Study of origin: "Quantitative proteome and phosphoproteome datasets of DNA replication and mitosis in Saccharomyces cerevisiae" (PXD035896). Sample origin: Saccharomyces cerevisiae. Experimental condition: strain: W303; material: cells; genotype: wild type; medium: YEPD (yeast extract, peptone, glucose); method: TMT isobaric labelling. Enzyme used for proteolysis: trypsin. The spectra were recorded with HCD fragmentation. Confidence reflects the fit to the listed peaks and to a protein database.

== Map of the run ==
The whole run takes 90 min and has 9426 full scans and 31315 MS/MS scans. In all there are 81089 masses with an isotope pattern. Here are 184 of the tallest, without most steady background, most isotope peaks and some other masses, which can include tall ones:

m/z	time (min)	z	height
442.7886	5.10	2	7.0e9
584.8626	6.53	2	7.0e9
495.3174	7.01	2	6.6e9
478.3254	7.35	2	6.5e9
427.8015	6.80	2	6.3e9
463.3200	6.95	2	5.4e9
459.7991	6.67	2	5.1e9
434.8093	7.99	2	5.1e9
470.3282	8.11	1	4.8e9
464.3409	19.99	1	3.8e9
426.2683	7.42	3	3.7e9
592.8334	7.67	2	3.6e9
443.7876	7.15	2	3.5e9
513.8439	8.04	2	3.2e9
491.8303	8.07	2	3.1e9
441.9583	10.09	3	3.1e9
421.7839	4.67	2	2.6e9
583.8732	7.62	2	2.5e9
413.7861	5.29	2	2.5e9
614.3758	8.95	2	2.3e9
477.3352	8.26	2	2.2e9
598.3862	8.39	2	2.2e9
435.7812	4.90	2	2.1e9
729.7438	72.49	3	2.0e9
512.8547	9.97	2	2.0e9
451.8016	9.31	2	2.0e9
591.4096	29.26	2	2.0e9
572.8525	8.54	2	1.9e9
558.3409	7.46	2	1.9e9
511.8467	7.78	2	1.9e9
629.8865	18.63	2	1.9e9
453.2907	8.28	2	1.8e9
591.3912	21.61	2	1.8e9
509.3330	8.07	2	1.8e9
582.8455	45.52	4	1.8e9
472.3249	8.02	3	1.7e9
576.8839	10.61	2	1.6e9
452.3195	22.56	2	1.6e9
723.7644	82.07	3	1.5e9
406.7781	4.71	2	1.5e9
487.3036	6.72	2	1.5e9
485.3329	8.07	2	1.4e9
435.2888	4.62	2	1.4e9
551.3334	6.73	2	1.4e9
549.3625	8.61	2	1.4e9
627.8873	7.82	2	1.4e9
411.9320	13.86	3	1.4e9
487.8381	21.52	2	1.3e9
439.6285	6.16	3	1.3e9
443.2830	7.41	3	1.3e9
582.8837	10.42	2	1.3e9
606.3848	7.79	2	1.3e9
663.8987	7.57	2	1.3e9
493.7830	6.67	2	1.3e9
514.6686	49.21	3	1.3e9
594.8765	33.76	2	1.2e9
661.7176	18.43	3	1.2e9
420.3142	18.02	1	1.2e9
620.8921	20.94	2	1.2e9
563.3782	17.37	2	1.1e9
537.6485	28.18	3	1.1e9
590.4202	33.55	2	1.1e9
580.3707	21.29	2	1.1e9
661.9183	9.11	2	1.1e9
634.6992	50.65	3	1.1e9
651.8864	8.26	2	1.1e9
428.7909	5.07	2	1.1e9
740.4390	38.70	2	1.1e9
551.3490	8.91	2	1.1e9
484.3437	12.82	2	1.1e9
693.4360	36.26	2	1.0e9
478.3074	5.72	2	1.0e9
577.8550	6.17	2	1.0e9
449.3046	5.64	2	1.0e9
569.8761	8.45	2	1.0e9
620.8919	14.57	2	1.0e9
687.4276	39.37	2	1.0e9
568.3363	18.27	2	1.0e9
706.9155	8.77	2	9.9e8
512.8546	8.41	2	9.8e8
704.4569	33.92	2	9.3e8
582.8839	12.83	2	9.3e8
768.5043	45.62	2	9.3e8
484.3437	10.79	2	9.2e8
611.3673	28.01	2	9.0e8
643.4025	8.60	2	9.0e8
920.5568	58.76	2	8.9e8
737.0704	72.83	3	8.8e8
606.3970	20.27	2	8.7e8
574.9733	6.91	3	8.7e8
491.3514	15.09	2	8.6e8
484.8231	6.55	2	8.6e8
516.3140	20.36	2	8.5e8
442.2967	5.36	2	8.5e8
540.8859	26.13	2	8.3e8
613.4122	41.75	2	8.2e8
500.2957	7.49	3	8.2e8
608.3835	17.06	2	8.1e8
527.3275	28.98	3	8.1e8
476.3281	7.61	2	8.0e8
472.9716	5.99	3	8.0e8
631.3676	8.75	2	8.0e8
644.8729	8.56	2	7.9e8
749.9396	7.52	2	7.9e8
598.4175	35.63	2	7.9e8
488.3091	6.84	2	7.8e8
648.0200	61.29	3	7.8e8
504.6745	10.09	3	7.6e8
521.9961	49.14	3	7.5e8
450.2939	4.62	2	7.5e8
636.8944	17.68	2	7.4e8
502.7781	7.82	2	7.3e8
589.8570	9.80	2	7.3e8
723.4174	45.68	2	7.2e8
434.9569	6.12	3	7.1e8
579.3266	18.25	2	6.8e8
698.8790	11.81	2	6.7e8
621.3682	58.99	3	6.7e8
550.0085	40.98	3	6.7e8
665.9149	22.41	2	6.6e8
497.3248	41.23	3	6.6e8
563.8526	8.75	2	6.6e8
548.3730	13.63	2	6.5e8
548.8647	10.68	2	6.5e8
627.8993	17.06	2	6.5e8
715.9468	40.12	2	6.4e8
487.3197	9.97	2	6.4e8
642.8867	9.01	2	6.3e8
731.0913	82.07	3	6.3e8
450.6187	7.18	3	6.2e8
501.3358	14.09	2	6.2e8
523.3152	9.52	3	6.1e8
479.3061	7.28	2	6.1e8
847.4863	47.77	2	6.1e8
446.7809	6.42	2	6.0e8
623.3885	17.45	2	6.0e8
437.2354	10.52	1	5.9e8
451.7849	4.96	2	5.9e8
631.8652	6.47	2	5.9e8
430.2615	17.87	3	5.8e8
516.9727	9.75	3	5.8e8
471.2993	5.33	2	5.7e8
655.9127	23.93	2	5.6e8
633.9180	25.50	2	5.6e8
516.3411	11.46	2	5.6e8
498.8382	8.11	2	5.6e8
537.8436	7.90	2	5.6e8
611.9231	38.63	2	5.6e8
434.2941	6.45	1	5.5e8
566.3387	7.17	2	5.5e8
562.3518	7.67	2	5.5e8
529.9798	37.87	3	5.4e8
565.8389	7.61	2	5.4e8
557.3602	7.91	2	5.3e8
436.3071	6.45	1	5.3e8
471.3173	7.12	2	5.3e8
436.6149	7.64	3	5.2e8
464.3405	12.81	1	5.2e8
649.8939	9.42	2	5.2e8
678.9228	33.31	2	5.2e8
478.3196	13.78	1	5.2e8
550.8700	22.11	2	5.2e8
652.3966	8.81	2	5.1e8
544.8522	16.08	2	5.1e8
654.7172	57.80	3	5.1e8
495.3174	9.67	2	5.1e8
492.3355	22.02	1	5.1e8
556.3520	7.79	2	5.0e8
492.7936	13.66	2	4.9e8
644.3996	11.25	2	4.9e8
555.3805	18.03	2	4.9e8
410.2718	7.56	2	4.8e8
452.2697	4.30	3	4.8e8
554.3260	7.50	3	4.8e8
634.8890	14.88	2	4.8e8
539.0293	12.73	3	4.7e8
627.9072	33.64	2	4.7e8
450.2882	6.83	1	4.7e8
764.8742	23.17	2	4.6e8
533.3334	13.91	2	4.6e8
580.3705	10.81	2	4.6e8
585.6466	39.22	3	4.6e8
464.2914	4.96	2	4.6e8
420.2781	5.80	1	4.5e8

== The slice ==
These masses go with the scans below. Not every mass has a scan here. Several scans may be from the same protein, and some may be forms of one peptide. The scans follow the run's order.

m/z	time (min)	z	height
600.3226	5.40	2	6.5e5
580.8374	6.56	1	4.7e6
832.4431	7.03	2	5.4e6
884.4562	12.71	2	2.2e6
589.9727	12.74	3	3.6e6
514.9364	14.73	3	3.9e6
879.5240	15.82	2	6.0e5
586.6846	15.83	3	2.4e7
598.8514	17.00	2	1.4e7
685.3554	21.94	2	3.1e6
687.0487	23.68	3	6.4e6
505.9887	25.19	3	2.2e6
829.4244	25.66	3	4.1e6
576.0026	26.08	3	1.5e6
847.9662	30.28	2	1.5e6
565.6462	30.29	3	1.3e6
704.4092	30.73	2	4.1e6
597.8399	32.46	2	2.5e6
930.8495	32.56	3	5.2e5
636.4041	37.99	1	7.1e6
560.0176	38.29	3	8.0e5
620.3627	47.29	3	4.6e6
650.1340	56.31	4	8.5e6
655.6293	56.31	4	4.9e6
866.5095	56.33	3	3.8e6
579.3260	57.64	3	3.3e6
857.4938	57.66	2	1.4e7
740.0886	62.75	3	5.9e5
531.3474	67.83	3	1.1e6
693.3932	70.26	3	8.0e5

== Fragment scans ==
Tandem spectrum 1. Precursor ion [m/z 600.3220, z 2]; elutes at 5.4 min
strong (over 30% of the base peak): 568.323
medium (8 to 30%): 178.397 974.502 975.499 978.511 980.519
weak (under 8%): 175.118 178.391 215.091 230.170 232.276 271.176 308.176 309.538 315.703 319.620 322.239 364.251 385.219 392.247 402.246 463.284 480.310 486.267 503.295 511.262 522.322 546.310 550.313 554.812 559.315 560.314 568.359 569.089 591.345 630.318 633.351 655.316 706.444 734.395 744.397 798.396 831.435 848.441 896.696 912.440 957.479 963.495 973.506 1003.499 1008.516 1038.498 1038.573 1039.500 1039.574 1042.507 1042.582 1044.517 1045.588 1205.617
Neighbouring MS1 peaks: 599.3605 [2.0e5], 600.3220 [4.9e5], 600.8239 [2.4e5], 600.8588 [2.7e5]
Possible sequences:
1) (+304.21)-SASM(+15.99)TNLR (probable, 90%)
Identified fragments: 568.323 [p-64^2+], 175.118 [y1], 848.441 [b6-64], 402.246 [y3], 744.397 [y7-64], 392.247 [b1], 633.351 [b4-64], 550.313 [b3], 912.440 [b6], 364.251 [a1], 385.219 [y3-17], 486.267 [y4-17], 522.322 [a3], 798.396 [b5], 463.284 [b2], 503.295 [y4], 271.176 [y2-17], 734.395 [b5-64]

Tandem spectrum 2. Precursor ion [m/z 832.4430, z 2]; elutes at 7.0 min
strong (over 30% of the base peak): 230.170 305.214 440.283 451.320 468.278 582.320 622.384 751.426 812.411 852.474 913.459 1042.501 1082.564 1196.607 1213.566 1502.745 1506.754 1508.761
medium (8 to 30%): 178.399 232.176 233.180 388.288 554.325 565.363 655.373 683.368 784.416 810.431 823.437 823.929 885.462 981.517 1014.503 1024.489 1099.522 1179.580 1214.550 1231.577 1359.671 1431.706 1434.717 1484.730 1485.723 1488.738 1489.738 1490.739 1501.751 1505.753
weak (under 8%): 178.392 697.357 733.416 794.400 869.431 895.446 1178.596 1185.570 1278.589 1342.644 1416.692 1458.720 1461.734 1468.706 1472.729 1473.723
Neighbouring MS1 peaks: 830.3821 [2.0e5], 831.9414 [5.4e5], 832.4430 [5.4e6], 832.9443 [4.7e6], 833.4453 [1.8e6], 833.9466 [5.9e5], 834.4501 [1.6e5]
Possible sequences:
1) (+304.21)-YNTETEGNK(+304.21) (secure, 99%)
Identified fragments: 622.384 [y3], 812.411 [b4], 468.278 [b1], 1042.501 [b6], 852.474 [y5], 451.320 [y1], 305.214 [intact tag], 1196.607 [y8], 1213.566 [b8], 582.320 [b2], 913.459 [b5], 751.426 [y4], 440.283 [a1], 1082.564 [y7], 823.929 [p-17^2+], 683.368 [b3], 981.517 [y6], 565.363 [y2], 1099.522 [b7], 823.437 [p-18^2+], 1014.503 [a6], 784.416 [a4], 655.373 [a3], 1179.580 [y8-17], 1024.489 [b6-18], 885.462 [a5], 554.325 [a2], 733.416 [y4-18], 794.400 [b4-18], 1185.570 [a8], 1178.596 [y8-18], 895.446 [b5-18]

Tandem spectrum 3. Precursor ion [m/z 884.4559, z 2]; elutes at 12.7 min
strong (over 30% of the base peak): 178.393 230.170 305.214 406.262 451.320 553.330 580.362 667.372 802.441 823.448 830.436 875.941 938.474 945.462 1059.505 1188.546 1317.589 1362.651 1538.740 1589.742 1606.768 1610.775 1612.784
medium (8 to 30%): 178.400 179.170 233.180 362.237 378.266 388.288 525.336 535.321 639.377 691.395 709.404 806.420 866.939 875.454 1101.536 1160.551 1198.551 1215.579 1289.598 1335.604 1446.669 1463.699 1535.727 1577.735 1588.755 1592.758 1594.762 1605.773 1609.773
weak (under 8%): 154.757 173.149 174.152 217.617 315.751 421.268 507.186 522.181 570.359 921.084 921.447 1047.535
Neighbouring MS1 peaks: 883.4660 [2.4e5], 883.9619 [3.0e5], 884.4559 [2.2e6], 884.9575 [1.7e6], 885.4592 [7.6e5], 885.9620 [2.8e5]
Possible sequences:
1) (+304.21)-TFNYDNEEK(+304.21) (secure, 99%)
Identified fragments: 945.462 [b5], 823.448 [y4], 451.320 [y1], 406.262 [b1], 1188.546 [b7], 667.372 [b3], 938.474 [y5], 305.214 [intact tag], 1317.589 [b8], 580.362 [y2], 1059.505 [b6], 553.330 [b2], 830.436 [b4], 1362.651 [y8], 875.941 [p-17^2+], 802.441 [a4], 1101.536 [y6], 1215.579 [y7], 709.404 [y3], 1160.551 [a7], 806.420 [y4-17], 639.377 [a3], 378.266 [a1], 691.395 [y3-18], 1289.598 [a8], 525.336 [a2], 1198.551 [y7-17], 875.454 [p-18^2+], 535.321 [b2-18], 921.447 [y5-17], 522.181 [int. YDNE], 507.186 [int. NYDN]

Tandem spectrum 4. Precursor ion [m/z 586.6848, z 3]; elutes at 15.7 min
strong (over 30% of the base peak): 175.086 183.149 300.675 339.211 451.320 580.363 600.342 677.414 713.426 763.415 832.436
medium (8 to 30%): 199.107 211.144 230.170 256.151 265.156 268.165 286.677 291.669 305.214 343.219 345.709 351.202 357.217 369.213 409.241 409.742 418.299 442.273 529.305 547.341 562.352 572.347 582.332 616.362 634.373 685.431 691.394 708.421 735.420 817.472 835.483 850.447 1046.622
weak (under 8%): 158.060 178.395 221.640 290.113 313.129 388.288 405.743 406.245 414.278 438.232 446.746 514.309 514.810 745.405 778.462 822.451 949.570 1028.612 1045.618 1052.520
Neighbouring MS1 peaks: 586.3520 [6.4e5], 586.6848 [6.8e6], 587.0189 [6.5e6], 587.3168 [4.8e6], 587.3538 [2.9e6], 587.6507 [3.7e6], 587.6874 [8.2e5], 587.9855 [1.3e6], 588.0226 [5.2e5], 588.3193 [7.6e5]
Possible sequences:
1) (+304.21)-HSAIPLGTPEK(+304.21) (secure, 99%)
Identified fragments: 677.414 [y3], 713.426 [b4], 600.342 [b3], 451.320 [y1], 580.363 [y2], 300.675 [b3^2+], 183.149 [int. IP-28], 339.211 [y3^2+], 291.669 [b3-18^2+], 265.156 [b2^2+], 357.217 [b4^2+], 685.431 [a4], 211.144 [int. IP], 268.165 [int. PLG], 529.305 [b2], 442.273 [b1], 835.483 [y5], 305.214 [intact tag], 582.332 [b3-18], 256.151 [b2-18^2+], 562.352 [y2-18], 572.347 [a3], 817.472 [y5-18], 409.241 [y5-18^2+], 369.213 [int. SAIP], 199.107 [int. TP], 221.640 [b1^2+], 778.462 [y4], 414.278 [a1], 1045.618 [y7], 514.810 [y7-18^2+ isotope], 405.743 [b5^2+], 514.309 [y7-18^2+]

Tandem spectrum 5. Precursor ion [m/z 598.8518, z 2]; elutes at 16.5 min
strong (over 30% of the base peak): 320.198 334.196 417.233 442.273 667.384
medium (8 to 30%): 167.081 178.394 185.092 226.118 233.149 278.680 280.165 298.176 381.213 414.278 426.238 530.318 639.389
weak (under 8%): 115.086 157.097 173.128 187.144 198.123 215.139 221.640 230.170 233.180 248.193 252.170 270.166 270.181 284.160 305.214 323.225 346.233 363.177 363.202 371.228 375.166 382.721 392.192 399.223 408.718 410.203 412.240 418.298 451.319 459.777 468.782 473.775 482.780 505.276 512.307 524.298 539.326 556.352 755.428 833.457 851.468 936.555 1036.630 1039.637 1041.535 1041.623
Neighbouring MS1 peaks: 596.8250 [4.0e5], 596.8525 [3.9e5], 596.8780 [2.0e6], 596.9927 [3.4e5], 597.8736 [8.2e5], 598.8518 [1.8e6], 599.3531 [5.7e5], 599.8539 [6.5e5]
Possible sequences:
1) (+304.21)-HPQPSITL (secure, 99%)
Identified fragments: 442.273 [b1], 667.384 [b3], 417.233 [b5-18^2+], 226.118 [int. PQ], 414.278 [a1], 185.092 [int. PS], 426.238 [b5^2+], 280.165 [int. PSI-18], 233.149 [y2], 530.318 [y5], 639.389 [a3], 298.176 [int. PSI], 167.081 [int. PS-18], 399.223 [int. PSIT], 539.326 [b2], 215.139 [y2-18], 305.214 [intact tag], 473.775 [b6-18^2+], 157.097 [int. PS-28], 410.203 [int. PQPS], 382.721 [b4^2+], 524.298 [b7-18^2+], 198.123 [int. PQ-28], 851.468 [b5], 755.428 [y7], 482.780 [b6^2+], 512.307 [y5-18], 833.457 [b5-18], 346.233 [y3]

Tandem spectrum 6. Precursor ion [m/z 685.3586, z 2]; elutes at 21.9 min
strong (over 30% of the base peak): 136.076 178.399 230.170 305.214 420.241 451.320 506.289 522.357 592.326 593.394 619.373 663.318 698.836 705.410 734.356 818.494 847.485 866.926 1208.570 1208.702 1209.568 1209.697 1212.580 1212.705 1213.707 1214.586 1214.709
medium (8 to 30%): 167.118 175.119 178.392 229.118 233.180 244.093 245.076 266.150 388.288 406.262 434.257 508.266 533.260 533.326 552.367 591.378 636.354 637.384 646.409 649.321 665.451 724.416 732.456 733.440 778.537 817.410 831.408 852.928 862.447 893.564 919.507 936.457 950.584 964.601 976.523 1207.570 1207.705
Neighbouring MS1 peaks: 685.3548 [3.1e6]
Possible sequences:
1) (+304.21)-ETTPEFWR (probable, 90%)
Identified fragments: 734.356 [y5], 305.214 [intact tag], 175.119 [y1], 936.457 [y7], 508.266 [y3], 862.447 [b5], 406.262 [a1], 434.257 [b1], 636.354 [b3]
Likely also present: (+304.21)-DLLSADK(+304.21) (2+, m/z 685.41): 451.320 [y1], 533.326 [b2], 637.384 [y3], 646.409 [b3], 724.416 [y4], 733.440 [b4], 919.507 [b6], 950.584 [y6]

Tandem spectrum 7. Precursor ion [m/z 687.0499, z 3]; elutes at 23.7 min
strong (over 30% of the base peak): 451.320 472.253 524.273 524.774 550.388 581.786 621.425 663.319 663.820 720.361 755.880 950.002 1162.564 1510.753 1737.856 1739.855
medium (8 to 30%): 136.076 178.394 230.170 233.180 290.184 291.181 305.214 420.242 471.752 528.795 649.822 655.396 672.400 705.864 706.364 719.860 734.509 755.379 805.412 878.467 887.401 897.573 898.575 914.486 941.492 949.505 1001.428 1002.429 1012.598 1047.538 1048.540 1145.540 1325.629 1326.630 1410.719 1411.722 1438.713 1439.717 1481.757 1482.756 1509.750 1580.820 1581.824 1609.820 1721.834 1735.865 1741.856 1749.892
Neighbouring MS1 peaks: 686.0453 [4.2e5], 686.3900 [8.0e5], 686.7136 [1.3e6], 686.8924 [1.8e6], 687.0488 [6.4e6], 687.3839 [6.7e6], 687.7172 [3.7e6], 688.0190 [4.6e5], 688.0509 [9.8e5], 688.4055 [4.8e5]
Possible sequences:
1) (+304.21)-DRLNEDDYLAVK(+304.21) (secure, 99%)
Identified fragments: 581.786 [b7^2+], 451.320 [y1], 621.425 [y3], 663.820 [b8^2+ isotope], 550.388 [y2], 1162.564 [b7], 663.319 [b8^2+], 524.774 [b6^2+ isotope], 524.273 [b6^2+], 755.379 [b10^2+], 719.860 [b9^2+], 1411.722 [a9 isotope], 898.575 [y5 isotope], 897.573 [y5], 1326.630 [b8 isotope], 136.076 [imm(Y)], 1145.540 [b7-17], 734.509 [y4], 1325.629 [b8], 1048.540 [b6 isotope], 1482.756 [a10 isotope], 305.214 [intact tag], 1410.719 [a9], 1047.538 [b6], 1481.757 [a10], 1438.713 [b9], 1012.598 [y6], 1509.750 [b10], 420.242 [b1], 672.400 [b3-17]

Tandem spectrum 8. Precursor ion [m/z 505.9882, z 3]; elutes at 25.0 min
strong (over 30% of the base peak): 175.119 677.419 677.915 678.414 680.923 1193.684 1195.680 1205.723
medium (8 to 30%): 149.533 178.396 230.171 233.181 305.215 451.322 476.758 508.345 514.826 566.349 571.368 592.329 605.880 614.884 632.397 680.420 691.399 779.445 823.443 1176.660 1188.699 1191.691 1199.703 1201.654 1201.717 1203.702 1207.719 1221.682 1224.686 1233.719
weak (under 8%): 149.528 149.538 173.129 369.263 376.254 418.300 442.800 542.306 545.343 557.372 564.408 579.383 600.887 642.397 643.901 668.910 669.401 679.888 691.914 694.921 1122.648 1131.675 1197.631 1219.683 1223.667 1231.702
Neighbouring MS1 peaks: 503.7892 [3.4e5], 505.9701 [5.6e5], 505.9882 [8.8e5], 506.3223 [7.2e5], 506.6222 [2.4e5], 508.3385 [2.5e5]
Possible sequences:
1) (+304.21)-K(+304.21)FSGLSLR (probable, 90%)
Identified fragments: 175.119 [y1], 614.884 [b6^2+], 571.368 [b5^2+], 779.445 [y7], 514.826 [b4^2+], 305.215 [intact tag], 605.880 [b6-18^2+], 369.263 [b1^2+], 545.343 [y5], 442.800 [b2^2+]

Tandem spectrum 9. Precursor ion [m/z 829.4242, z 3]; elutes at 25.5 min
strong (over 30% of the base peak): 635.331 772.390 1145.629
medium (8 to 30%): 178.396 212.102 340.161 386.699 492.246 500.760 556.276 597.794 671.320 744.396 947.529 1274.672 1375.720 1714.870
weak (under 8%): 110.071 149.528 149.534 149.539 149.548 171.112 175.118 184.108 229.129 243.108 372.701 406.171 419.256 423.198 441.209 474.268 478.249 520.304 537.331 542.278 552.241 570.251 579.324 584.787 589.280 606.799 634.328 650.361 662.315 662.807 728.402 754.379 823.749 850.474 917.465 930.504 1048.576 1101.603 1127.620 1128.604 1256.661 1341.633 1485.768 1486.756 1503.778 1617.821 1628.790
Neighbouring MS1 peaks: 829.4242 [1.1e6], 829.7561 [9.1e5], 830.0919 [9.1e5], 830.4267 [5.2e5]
Possible sequences:
1) (+304.21)-NTDHPNQTEPTPSLAQYLR (secure, 99%)
Identified fragments: 1145.629 [y10], 772.390 [b4], 635.331 [b3], 947.529 [y8], 1375.720 [y12], 1274.672 [y11], 744.396 [a4], 492.246 [b6^2+], 386.699 [b4^2+], 1714.870 [y15], 556.276 [b7^2+], 212.102 [int. PN], 597.794 [b8-18^2+], 671.320 [b9^2+], 340.161 [int. PNQ], 1503.778 [y13], 1048.576 [y9], 110.071 [imm(H)], 1617.821 [y14], 662.315 [b9-18^2+], 474.268 [y8^2+], 650.361 [y5], 1486.756 [y13-17], 1127.620 [y10-18], 175.118 [y1], 606.799 [b8^2+], 823.749 [p-17^3+], 570.251 [int. PNQTE], 1256.661 [y11-18], 754.379 [b4-18], 662.807 [b9-17^2+], 850.474 [y7], 1485.768 [y13-18], 930.504 [y8-17], 441.209 [int. PNQT], 1128.604 [y10-17], 520.304 [b2], 579.324 [y4], 1341.633 [b9], 917.465 [y16-18^2+], 184.108 [int. PN-28], 243.108 [int. NQ], 419.256 [b1]

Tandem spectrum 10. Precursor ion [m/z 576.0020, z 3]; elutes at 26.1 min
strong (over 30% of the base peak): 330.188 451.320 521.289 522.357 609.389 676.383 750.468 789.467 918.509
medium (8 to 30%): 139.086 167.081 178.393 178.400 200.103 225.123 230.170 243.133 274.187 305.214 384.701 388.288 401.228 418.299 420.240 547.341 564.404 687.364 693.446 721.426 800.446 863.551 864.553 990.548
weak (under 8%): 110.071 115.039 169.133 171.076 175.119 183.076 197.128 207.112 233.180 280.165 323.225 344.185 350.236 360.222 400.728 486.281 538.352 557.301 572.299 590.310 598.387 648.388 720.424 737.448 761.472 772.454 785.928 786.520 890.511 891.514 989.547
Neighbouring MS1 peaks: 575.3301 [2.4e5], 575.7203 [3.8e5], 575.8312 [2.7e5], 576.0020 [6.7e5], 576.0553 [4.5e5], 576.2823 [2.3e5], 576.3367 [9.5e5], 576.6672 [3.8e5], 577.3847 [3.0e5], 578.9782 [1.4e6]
Possible sequences:
1) (+304.21)-LEELEAQSAK(+304.21) (secure, 99%)
Identified fragments: 451.320 [y1], 676.383 [b3], 609.389 [y3], 789.467 [b4], 918.509 [b5], 522.357 [y2], 547.341 [b2], 418.299 [b1], 305.214 [intact tag], 225.123 [int. EL-18], 200.103 [int. AQ], 243.133 [int. EL], 989.547 [b6], 720.424 [y4-17], 737.448 [y4], 360.222 [y4-18^2+], 648.388 [a3], 761.472 [a4], 891.514 [a5 isotope], 890.511 [a5]

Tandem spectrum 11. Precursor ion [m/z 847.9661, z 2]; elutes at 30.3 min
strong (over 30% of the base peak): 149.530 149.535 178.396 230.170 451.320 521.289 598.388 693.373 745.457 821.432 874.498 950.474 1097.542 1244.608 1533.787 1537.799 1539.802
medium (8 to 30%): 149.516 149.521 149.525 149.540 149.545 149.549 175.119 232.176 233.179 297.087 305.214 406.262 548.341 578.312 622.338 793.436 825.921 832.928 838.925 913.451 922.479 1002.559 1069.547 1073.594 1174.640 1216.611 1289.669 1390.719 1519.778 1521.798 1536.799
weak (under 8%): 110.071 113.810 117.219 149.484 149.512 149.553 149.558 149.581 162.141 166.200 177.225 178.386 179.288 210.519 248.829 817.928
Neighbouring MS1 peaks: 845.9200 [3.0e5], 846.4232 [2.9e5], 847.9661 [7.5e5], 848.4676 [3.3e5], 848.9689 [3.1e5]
Possible sequences:
1) (+304.21)-TDTAQEFFK(+304.21) (secure, 99%)
Identified fragments: 950.474 [b6], 1097.542 [b7], 821.432 [b5], 521.289 [b2], 451.320 [y1], 745.457 [y3], 598.388 [y2], 693.373 [b4], 874.498 [y4], 1244.608 [b8], 305.214 [intact tag], 622.338 [b3], 1069.547 [a7], 1174.640 [y7], 1002.559 [y5], 406.262 [b1], 1289.669 [y8], 793.436 [a5], 1073.594 [y6], 922.479 [a6], 1216.611 [a8]

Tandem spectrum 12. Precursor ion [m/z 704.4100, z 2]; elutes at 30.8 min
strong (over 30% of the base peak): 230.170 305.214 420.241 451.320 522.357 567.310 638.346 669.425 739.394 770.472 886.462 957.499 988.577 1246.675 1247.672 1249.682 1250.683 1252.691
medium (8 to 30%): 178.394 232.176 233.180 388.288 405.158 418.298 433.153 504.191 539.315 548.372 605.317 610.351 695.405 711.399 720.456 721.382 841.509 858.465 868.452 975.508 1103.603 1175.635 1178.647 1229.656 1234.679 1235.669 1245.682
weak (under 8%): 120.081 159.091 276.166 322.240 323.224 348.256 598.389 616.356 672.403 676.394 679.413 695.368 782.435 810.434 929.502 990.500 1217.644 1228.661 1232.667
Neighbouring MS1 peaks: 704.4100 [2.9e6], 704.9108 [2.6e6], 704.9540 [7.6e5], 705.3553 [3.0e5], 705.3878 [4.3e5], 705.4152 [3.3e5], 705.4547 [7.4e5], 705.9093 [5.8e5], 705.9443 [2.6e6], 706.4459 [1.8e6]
Possible sequences:
1) (+304.21)-DFATFAK(+304.21) (secure, 99%)
Identified fragments: 420.241 [b1], 451.320 [y1], 638.346 [b3], 957.499 [b6], 886.462 [b5], 739.394 [b4], 522.357 [y2], 567.310 [b2], 988.577 [y6], 770.472 [y4], 305.214 [intact tag], 669.425 [y3], 841.509 [y5], 868.452 [b5-18], 721.382 [b4-18], 858.465 [a5], 610.351 [a3], 695.405 [p-18^2+], 711.399 [a4], 539.315 [a2], 120.081 [imm(F)], 929.502 [a6]

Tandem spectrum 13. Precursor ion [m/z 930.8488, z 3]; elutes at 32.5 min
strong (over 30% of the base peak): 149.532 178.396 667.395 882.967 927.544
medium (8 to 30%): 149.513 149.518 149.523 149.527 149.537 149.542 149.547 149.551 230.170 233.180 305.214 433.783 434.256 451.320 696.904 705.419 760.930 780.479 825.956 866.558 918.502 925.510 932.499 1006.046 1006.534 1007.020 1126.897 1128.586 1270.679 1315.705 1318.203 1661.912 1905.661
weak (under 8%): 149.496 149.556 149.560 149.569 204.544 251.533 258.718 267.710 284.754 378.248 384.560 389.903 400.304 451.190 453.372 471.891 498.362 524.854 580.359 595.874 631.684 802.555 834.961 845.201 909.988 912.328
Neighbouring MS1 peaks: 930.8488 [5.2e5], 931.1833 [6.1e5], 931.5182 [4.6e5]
Possible sequences:
1) (+304.21)-EK(+304.21)PLNSDQEDVFISEK(+304.21) (secure, 99%)
Identified fragments: 882.967 [b10^2+], 667.395 [y3], 927.544 [y5], 932.499 [b11^2+], 780.479 [y4], 451.320 [y1], 433.783 [b2^2+], 696.904 [b7^2+], 434.256 [b1], 866.558 [b2], 305.214 [intact tag], 760.930 [b8^2+], 1006.046 [b12^2+], 1270.679 [y8], 580.359 [y2], 595.874 [b5^2+]

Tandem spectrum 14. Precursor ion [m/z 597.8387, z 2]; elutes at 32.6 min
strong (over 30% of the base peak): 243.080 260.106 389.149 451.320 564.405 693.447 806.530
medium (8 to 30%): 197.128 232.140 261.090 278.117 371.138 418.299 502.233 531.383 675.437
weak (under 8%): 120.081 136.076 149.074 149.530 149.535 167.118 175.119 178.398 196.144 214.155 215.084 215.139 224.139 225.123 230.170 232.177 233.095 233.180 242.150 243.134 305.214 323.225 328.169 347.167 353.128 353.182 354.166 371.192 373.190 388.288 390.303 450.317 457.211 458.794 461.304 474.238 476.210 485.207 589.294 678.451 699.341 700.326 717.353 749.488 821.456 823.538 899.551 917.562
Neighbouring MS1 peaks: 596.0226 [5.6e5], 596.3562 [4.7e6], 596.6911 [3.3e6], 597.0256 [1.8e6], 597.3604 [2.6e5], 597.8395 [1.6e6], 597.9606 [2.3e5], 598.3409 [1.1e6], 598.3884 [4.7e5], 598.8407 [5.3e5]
Possible sequences:
1) (+42.01)-SMQIEIK(+304.21) (secure, 99%)
Identified fragments: 451.320 [y1], 693.447 [y3], 260.106 [int. MQ], 243.080 [b2-18], 564.405 [y2], 389.149 [b3], 806.530 [y4], 675.437 [y3-18], 261.090 [b2], 371.138 [b3-18], 502.233 [b4], 305.214 [intact tag], 214.155 [int. QI-28], 917.562 [y5-17], 458.794 [y5-18^2+], 243.134 [int. IE], 242.150 [int. QI], 371.192 [int. QIE], 215.139 [int. IE-28], 373.190 [int. MQI], 233.095 [a2], 225.123 [int. IE-18], 353.182 [int. QIE-18], 474.238 [a4], 485.207 [b4-17]

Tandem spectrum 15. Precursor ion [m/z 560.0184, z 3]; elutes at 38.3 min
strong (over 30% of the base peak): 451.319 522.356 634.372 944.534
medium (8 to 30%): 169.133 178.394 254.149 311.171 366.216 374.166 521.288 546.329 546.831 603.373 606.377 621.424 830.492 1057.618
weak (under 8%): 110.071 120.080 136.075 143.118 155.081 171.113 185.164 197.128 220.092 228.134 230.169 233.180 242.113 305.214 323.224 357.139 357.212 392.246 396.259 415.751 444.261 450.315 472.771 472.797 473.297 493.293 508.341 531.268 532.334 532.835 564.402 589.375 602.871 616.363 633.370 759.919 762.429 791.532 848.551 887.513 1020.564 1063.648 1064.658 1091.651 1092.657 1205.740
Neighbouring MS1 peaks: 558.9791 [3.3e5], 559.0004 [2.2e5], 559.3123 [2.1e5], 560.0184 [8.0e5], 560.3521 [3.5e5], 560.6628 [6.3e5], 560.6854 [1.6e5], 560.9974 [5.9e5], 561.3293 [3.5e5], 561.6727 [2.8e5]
Possible sequences:
1) (+304.21)-SEIPVGGLVAK(+304.21) (secure, 99%)
Identified fragments: 634.372 [b3], 522.356 [y2], 944.534 [b7], 451.319 [y1], 621.424 [y3], 521.288 [b2], 311.171 [int. PVGG], 169.133 [int. PV-28], 254.149 [int. PVG], 830.492 [b5], 606.377 [a3], 1057.618 [b8], 305.214 [intact tag], 616.363 [b3-18], 848.551 [y6], 887.513 [b6], 143.118 [int. GL-28], 197.128 [int. PV], 228.134 [int. GGL], 791.532 [y5], 392.246 [b1], 171.113 [int. GL], 493.293 [a2]

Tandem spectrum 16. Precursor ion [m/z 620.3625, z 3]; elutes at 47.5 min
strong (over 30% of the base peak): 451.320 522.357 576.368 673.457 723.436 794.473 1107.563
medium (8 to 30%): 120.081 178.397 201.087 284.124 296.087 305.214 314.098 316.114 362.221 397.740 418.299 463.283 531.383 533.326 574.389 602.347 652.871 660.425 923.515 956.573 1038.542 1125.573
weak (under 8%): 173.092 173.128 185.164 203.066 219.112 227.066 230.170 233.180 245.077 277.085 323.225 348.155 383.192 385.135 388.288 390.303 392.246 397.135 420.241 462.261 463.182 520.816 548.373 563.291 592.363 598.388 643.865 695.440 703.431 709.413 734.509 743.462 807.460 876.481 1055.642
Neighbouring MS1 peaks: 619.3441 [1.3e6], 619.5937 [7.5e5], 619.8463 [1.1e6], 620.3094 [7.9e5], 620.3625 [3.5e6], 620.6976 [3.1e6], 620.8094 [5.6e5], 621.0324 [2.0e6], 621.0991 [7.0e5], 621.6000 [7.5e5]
Possible sequences:
1) (+304.21)-SALFAEDSLVAK(+304.21) (secure, 99%)
Identified fragments: 522.357 [y2], 723.436 [b4], 576.368 [b3], 794.473 [b5], 451.320 [y1], 1107.563 [b8-18], 120.081 [imm(F)], 923.515 [b6], 463.283 [b2], 1125.573 [b8], 201.087 [int. AE], 1038.542 [b7], 316.114 [int. AED], 305.214 [intact tag], 227.066 [int. ED-18], 734.509 [y4], 695.440 [a4], 245.077 [int. ED], 463.182 [int. FAED], 392.246 [b1], 203.066 [int. DS], 219.112 [int. FA], 548.373 [a3], 348.155 [int. FAE], 173.092 [int. AE-28]

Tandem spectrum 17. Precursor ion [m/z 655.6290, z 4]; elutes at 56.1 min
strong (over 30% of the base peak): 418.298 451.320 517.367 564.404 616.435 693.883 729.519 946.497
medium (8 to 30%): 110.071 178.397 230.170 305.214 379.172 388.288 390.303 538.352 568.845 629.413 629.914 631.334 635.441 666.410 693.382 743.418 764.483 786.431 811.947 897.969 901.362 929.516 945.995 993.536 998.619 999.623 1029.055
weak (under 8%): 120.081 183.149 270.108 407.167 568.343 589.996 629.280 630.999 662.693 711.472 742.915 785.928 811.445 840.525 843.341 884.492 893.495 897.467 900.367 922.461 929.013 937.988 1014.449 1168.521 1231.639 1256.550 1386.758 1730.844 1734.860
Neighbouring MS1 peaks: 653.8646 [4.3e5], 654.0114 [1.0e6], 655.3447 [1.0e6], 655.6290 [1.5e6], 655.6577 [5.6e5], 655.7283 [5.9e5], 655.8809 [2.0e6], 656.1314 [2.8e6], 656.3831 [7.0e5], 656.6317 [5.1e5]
Possible sequences:
1) (+304.21)-IVVLPGDHVGQEITAEAIK(+304.21), carrying a sodium ion in place of a proton (+21.982 Da) at an undetermined site (probable, 90%)
Identified fragments: 451.320 [y1], 616.435 [b3], 418.298 [b1], 517.367 [b2], 729.519 [b4], 564.404 [y2], 635.441 [y3], 693.382 [y10^2+], 945.995 [y15^2+], 993.536 [y16-18^2+], 110.071 [imm(H)], 305.214 [intact tag], 764.483 [y4], 897.969 [y14^2+ isotope], 998.619 [b7], 568.845 [b8^2+ isotope], 390.303 [a1], 407.167 [int. PGDH], 568.343 [b8^2+], 742.915 [y11^2+], 785.928 [b12^2+], 270.108 [int. PGD], 630.999 [y15^3+], 897.467 [y14^2+], 811.445 [y12^2+]

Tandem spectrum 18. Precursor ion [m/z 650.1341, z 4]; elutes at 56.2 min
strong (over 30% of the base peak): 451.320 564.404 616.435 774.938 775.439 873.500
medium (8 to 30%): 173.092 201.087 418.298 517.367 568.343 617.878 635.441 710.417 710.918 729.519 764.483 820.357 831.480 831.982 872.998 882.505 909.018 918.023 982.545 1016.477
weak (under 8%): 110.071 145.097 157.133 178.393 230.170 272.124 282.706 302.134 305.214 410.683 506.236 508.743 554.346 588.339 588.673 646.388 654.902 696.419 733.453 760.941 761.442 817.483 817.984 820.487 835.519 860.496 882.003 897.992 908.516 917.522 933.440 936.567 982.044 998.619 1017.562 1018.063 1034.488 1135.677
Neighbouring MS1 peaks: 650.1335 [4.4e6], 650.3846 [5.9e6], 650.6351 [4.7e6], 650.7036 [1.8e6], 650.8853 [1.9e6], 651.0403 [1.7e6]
Relative to scan 17, this peptide measures about 21.98 Da lighter. The peaks in common include that scan's b3, b4, b7, b8^2+, y1, y2, y3 and y4. Moved by the same mass, divided by the ion's charge: scan 17's b12^2+ to 774.938.
Possible sequences:
1) (+304.21)-IVVLPGDHVGQEITAEAIK(+304.21) (secure, 99%)
Identified fragments: 451.320 [y1], 775.439 [b12^2+ isotope], 774.938 [b12^2+], 564.404 [y2], 616.435 [b3], 873.500 [b14-18^2+ isotope], 729.519 [b4], 831.982 [b13^2+ isotope], 872.998 [b14-18^2+], 635.441 [y3], 517.367 [b2], 831.480 [b13^2+], 982.545 [y16-18^2+], 568.343 [b8^2+], 710.918 [b11^2+ isotope], 710.417 [b11^2+], 617.878 [b9^2+], 418.298 [b1], 173.092 [int. TA], 201.087 [int. AE], 764.483 [y4], 918.023 [b15^2+ isotope], 882.505 [b14^2+ isotope], 909.018 [b15-18^2+ isotope], 982.044 [b16^2+], 998.619 [b7], 882.003 [b14^2+], 1018.063 [b17^2+ isotope], 908.516 [b15-18^2+], 917.522 [b15^2+], 646.388 [b10^2+], 302.134 [int. TAE], 305.214 [intact tag], 145.097 [int. TA-28], 835.519 [y5], 282.706 [y2^2+], 110.071 [imm(H)], 1135.677 [b8], 272.124 [int. AEA], 1017.562 [b17^2+], 936.567 [y6], 506.236 [int. PGDHV]

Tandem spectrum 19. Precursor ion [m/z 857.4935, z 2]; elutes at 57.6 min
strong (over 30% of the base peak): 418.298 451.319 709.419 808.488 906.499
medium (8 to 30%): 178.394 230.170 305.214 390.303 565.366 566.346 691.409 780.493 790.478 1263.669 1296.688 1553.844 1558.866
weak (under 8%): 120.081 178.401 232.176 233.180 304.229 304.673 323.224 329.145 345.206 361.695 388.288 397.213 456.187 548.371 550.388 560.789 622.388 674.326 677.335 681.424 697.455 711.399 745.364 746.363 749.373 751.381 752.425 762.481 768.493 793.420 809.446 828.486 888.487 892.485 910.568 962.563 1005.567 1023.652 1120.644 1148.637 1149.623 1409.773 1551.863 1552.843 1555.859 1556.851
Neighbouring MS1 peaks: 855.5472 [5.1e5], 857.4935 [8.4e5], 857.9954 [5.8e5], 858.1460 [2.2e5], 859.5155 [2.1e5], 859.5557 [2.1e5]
Possible sequences:
1) (+304.21)-LFGSVPGWDK(+304.21) (secure, 99%)
Identified fragments: 906.499 [y5], 451.319 [y1], 709.419 [b4], 418.298 [b1], 808.488 [b5], 305.214 [intact tag], 565.366 [b2], 780.493 [a5], 790.478 [b5-18], 390.303 [a1], 566.346 [y2], 691.409 [b4-18], 1263.669 [b9], 1296.688 [y9], 681.424 [a4], 622.388 [b3], 1005.567 [y6], 1149.623 [y8], 809.446 [y4], 752.425 [y3], 456.187 [int. PGWD], 962.563 [b7], 888.487 [y5-18], 1120.644 [a8], 120.081 [imm(F)], 1148.637 [b8]

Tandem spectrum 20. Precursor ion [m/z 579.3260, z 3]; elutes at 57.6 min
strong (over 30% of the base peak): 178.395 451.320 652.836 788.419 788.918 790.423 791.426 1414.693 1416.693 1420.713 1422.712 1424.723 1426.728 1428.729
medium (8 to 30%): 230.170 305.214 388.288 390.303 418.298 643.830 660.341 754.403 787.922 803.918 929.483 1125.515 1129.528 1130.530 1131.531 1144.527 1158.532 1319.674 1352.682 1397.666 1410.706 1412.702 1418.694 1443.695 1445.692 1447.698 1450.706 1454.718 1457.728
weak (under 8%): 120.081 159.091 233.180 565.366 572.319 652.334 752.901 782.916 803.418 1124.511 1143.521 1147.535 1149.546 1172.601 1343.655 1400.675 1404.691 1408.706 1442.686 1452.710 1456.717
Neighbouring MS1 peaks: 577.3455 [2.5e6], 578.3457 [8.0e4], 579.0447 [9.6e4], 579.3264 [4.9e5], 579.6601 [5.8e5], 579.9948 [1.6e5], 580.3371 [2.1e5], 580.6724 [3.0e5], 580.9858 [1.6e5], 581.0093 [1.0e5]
Possible sequences: not identified

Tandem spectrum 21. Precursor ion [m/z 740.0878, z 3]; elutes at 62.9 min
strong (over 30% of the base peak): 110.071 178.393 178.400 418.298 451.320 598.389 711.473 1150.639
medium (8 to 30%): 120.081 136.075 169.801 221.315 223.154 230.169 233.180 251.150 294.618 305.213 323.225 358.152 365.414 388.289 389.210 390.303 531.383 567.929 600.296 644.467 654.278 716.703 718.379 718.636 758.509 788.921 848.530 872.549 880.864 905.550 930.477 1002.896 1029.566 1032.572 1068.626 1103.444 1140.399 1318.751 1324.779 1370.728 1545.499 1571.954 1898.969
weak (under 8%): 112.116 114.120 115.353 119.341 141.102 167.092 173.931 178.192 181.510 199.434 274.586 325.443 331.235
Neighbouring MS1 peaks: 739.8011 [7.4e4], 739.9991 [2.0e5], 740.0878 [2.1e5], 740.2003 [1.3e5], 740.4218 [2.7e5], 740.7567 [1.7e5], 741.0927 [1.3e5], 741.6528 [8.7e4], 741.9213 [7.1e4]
Possible sequences:
1) (+304.21)-ILLNNYDYGHLFK(+304.21) (secure, 99%)
Identified fragments: 598.389 [y2], 451.320 [y1], 418.298 [b1], 110.071 [imm(H)], 711.473 [y3], 1150.639 [b7], 531.383 [b2], 1370.728 [b9], 758.509 [b4], 644.467 [b3], 136.075 [imm(Y)], 251.150 [int. HL], 390.303 [a1], 872.549 [b5], 305.213 [intact tag], 223.154 [int. HL-28], 848.530 [y4], 905.550 [y5], 1068.626 [y6], 120.081 [imm(F)], 358.152 [int. YGH]

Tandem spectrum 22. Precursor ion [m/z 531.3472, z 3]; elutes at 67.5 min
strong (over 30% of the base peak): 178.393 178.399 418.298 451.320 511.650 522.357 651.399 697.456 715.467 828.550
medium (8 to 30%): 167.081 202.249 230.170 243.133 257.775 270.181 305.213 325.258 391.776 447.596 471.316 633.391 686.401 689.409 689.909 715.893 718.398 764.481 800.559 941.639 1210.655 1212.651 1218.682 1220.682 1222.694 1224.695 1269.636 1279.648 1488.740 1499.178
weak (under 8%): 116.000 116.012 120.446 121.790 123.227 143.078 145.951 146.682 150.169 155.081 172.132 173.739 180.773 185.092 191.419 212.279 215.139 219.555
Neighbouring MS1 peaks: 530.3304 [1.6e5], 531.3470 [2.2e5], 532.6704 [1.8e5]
Possible sequences:
1) (+304.21)-LIPSILEAK(+304.21) (secure, 99%)
Identified fragments: 451.320 [y1], 715.467 [b4], 522.357 [y2], 697.456 [b4-18], 828.550 [b5], 418.298 [b1], 651.399 [y3], 764.481 [y4], 305.213 [intact tag], 167.081 [int. PS-18], 243.133 [int. LE], 800.559 [a5], 633.391 [y3-18], 941.639 [b6], 215.139 [int. LE-28], 185.092 [int. PS]

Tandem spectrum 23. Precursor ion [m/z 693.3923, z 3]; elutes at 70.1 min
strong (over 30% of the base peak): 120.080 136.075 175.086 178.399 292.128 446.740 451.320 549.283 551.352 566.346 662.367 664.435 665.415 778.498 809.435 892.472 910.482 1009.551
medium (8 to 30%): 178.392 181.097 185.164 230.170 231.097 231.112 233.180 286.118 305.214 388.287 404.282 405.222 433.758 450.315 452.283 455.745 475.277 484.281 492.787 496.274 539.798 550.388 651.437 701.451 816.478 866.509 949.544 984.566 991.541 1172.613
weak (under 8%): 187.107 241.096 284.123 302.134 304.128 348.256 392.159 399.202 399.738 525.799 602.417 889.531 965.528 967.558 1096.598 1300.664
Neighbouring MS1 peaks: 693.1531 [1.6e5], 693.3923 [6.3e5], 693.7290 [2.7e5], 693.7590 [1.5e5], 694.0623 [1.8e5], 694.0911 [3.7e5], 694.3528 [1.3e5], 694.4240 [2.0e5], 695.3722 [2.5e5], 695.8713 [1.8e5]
Possible sequences:
1) (+304.21)-EDLFTVYQIVDK(+304.21) (secure, 99%)
Identified fragments: 451.320 [y1], 892.472 [b5-18], 566.346 [y2], 665.415 [y3], 662.367 [b3], 136.075 [imm(Y)], 910.482 [b5], 1009.551 [b6], 809.435 [b4], 120.080 [imm(F)], 292.128 [int. YQ], 549.283 [b2], 778.498 [y4], 991.541 [b6-18], 305.214 [intact tag], 1172.613 [b7], 1300.664 [b8], 889.531 [y5-17]

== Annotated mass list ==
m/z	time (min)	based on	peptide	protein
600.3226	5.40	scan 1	(+304.21)-SASM(+15.99)TNLR	SEG1
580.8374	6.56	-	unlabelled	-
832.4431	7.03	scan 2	(+304.21)-YNTETEGNK(+304.21)	SEG1
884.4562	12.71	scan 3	(+304.21)-TFNYDNEEK(+304.21)	SEG1
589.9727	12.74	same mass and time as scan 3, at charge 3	(+304.21)-TFNYDNEEK(+304.21)	SEG1
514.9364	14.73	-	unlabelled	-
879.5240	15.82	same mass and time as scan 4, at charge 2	(+304.21)-HSAIPLGTPEK(+304.21)	SEG1
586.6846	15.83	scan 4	(+304.21)-HSAIPLGTPEK(+304.21)	SEG1
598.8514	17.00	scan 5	(+304.21)-HPQPSITL	CDC33
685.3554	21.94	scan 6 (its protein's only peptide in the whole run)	(+304.21)-ETTPEFWR	FSF1 (rests on one peptide)
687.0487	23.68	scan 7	(+304.21)-DRLNEDDYLAVK(+304.21)	FES1
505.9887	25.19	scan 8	(+304.21)-K(+304.21)FSGLSLR	SEG1
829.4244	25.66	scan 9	(+304.21)-NTDHPNQTEPTPSLAQYLR	a variant or close relative of SEG1
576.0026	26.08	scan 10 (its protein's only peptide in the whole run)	(+304.21)-LEELEAQSAK(+304.21)	SHS1 (rests on one peptide)
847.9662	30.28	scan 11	(+304.21)-TDTAQEFFK(+304.21)	SEG1
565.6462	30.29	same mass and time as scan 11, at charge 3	(+304.21)-TDTAQEFFK(+304.21)	SEG1
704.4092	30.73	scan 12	(+304.21)-DFATFAK(+304.21)	MVD1
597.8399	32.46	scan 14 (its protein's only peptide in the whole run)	(+42.01)-SMQIEIK(+304.21)	TDA2 (rests on one peptide)
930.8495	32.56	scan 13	(+304.21)-EK(+304.21)PLNSDQEDVFISEK(+304.21)	SEG1
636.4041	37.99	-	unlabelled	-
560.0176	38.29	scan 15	(+304.21)-SEIPVGGLVAK(+304.21)	NAT5
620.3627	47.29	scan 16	(+304.21)-SALFAEDSLVAK(+304.21)	NAT5
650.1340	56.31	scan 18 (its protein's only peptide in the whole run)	(+304.21)-IVVLPGDHVGQEITAEAIK(+304.21)	LEU2 (rests on one peptide)
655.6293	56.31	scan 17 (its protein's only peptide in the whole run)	(+304.21)-IVVLPGDHVGQEITAEAIK(+304.21) with a sodium ion in place of a proton (+21.982 Da) (unlocalised)	LEU2 (rests on one peptide)
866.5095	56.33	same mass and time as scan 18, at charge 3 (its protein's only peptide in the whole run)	(+304.21)-IVVLPGDHVGQEITAEAIK(+304.21)	LEU2 (rests on one peptide)
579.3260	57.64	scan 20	unlabelled	-
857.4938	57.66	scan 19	(+304.21)-LFGSVPGWDK(+304.21)	MVD1
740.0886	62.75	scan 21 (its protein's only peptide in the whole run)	(+304.21)-ILLNNYDYGHLFK(+304.21)	ATG19 (rests on one peptide)
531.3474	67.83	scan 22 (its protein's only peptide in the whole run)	(+304.21)-LIPSILEAK(+304.21)	ASH1 (rests on one peptide)
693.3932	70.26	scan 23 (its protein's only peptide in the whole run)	(+304.21)-EDLFTVYQIVDK(+304.21)	DOM34 (rests on one peptide)

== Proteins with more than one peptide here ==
- Scans 1, 2, 3, 4, 8, 9, 11 and 13: 8 peptides of Eisosome protein SEG1 (SEG1, Q04279) or of its close relatives.
- Scans 12 and 19: 2 peptides of Diphosphomevalonate decarboxylase (MVD1, P32377). These scans cover residues 245-251 and 326-335 of its 396 residues.
- Scans 15 and 16: 2 peptides of N-alpha-acetyltransferase NAT5 (NAT5, Q08689). These scans cover residues 37-48 and 67-77 of its 176 residues.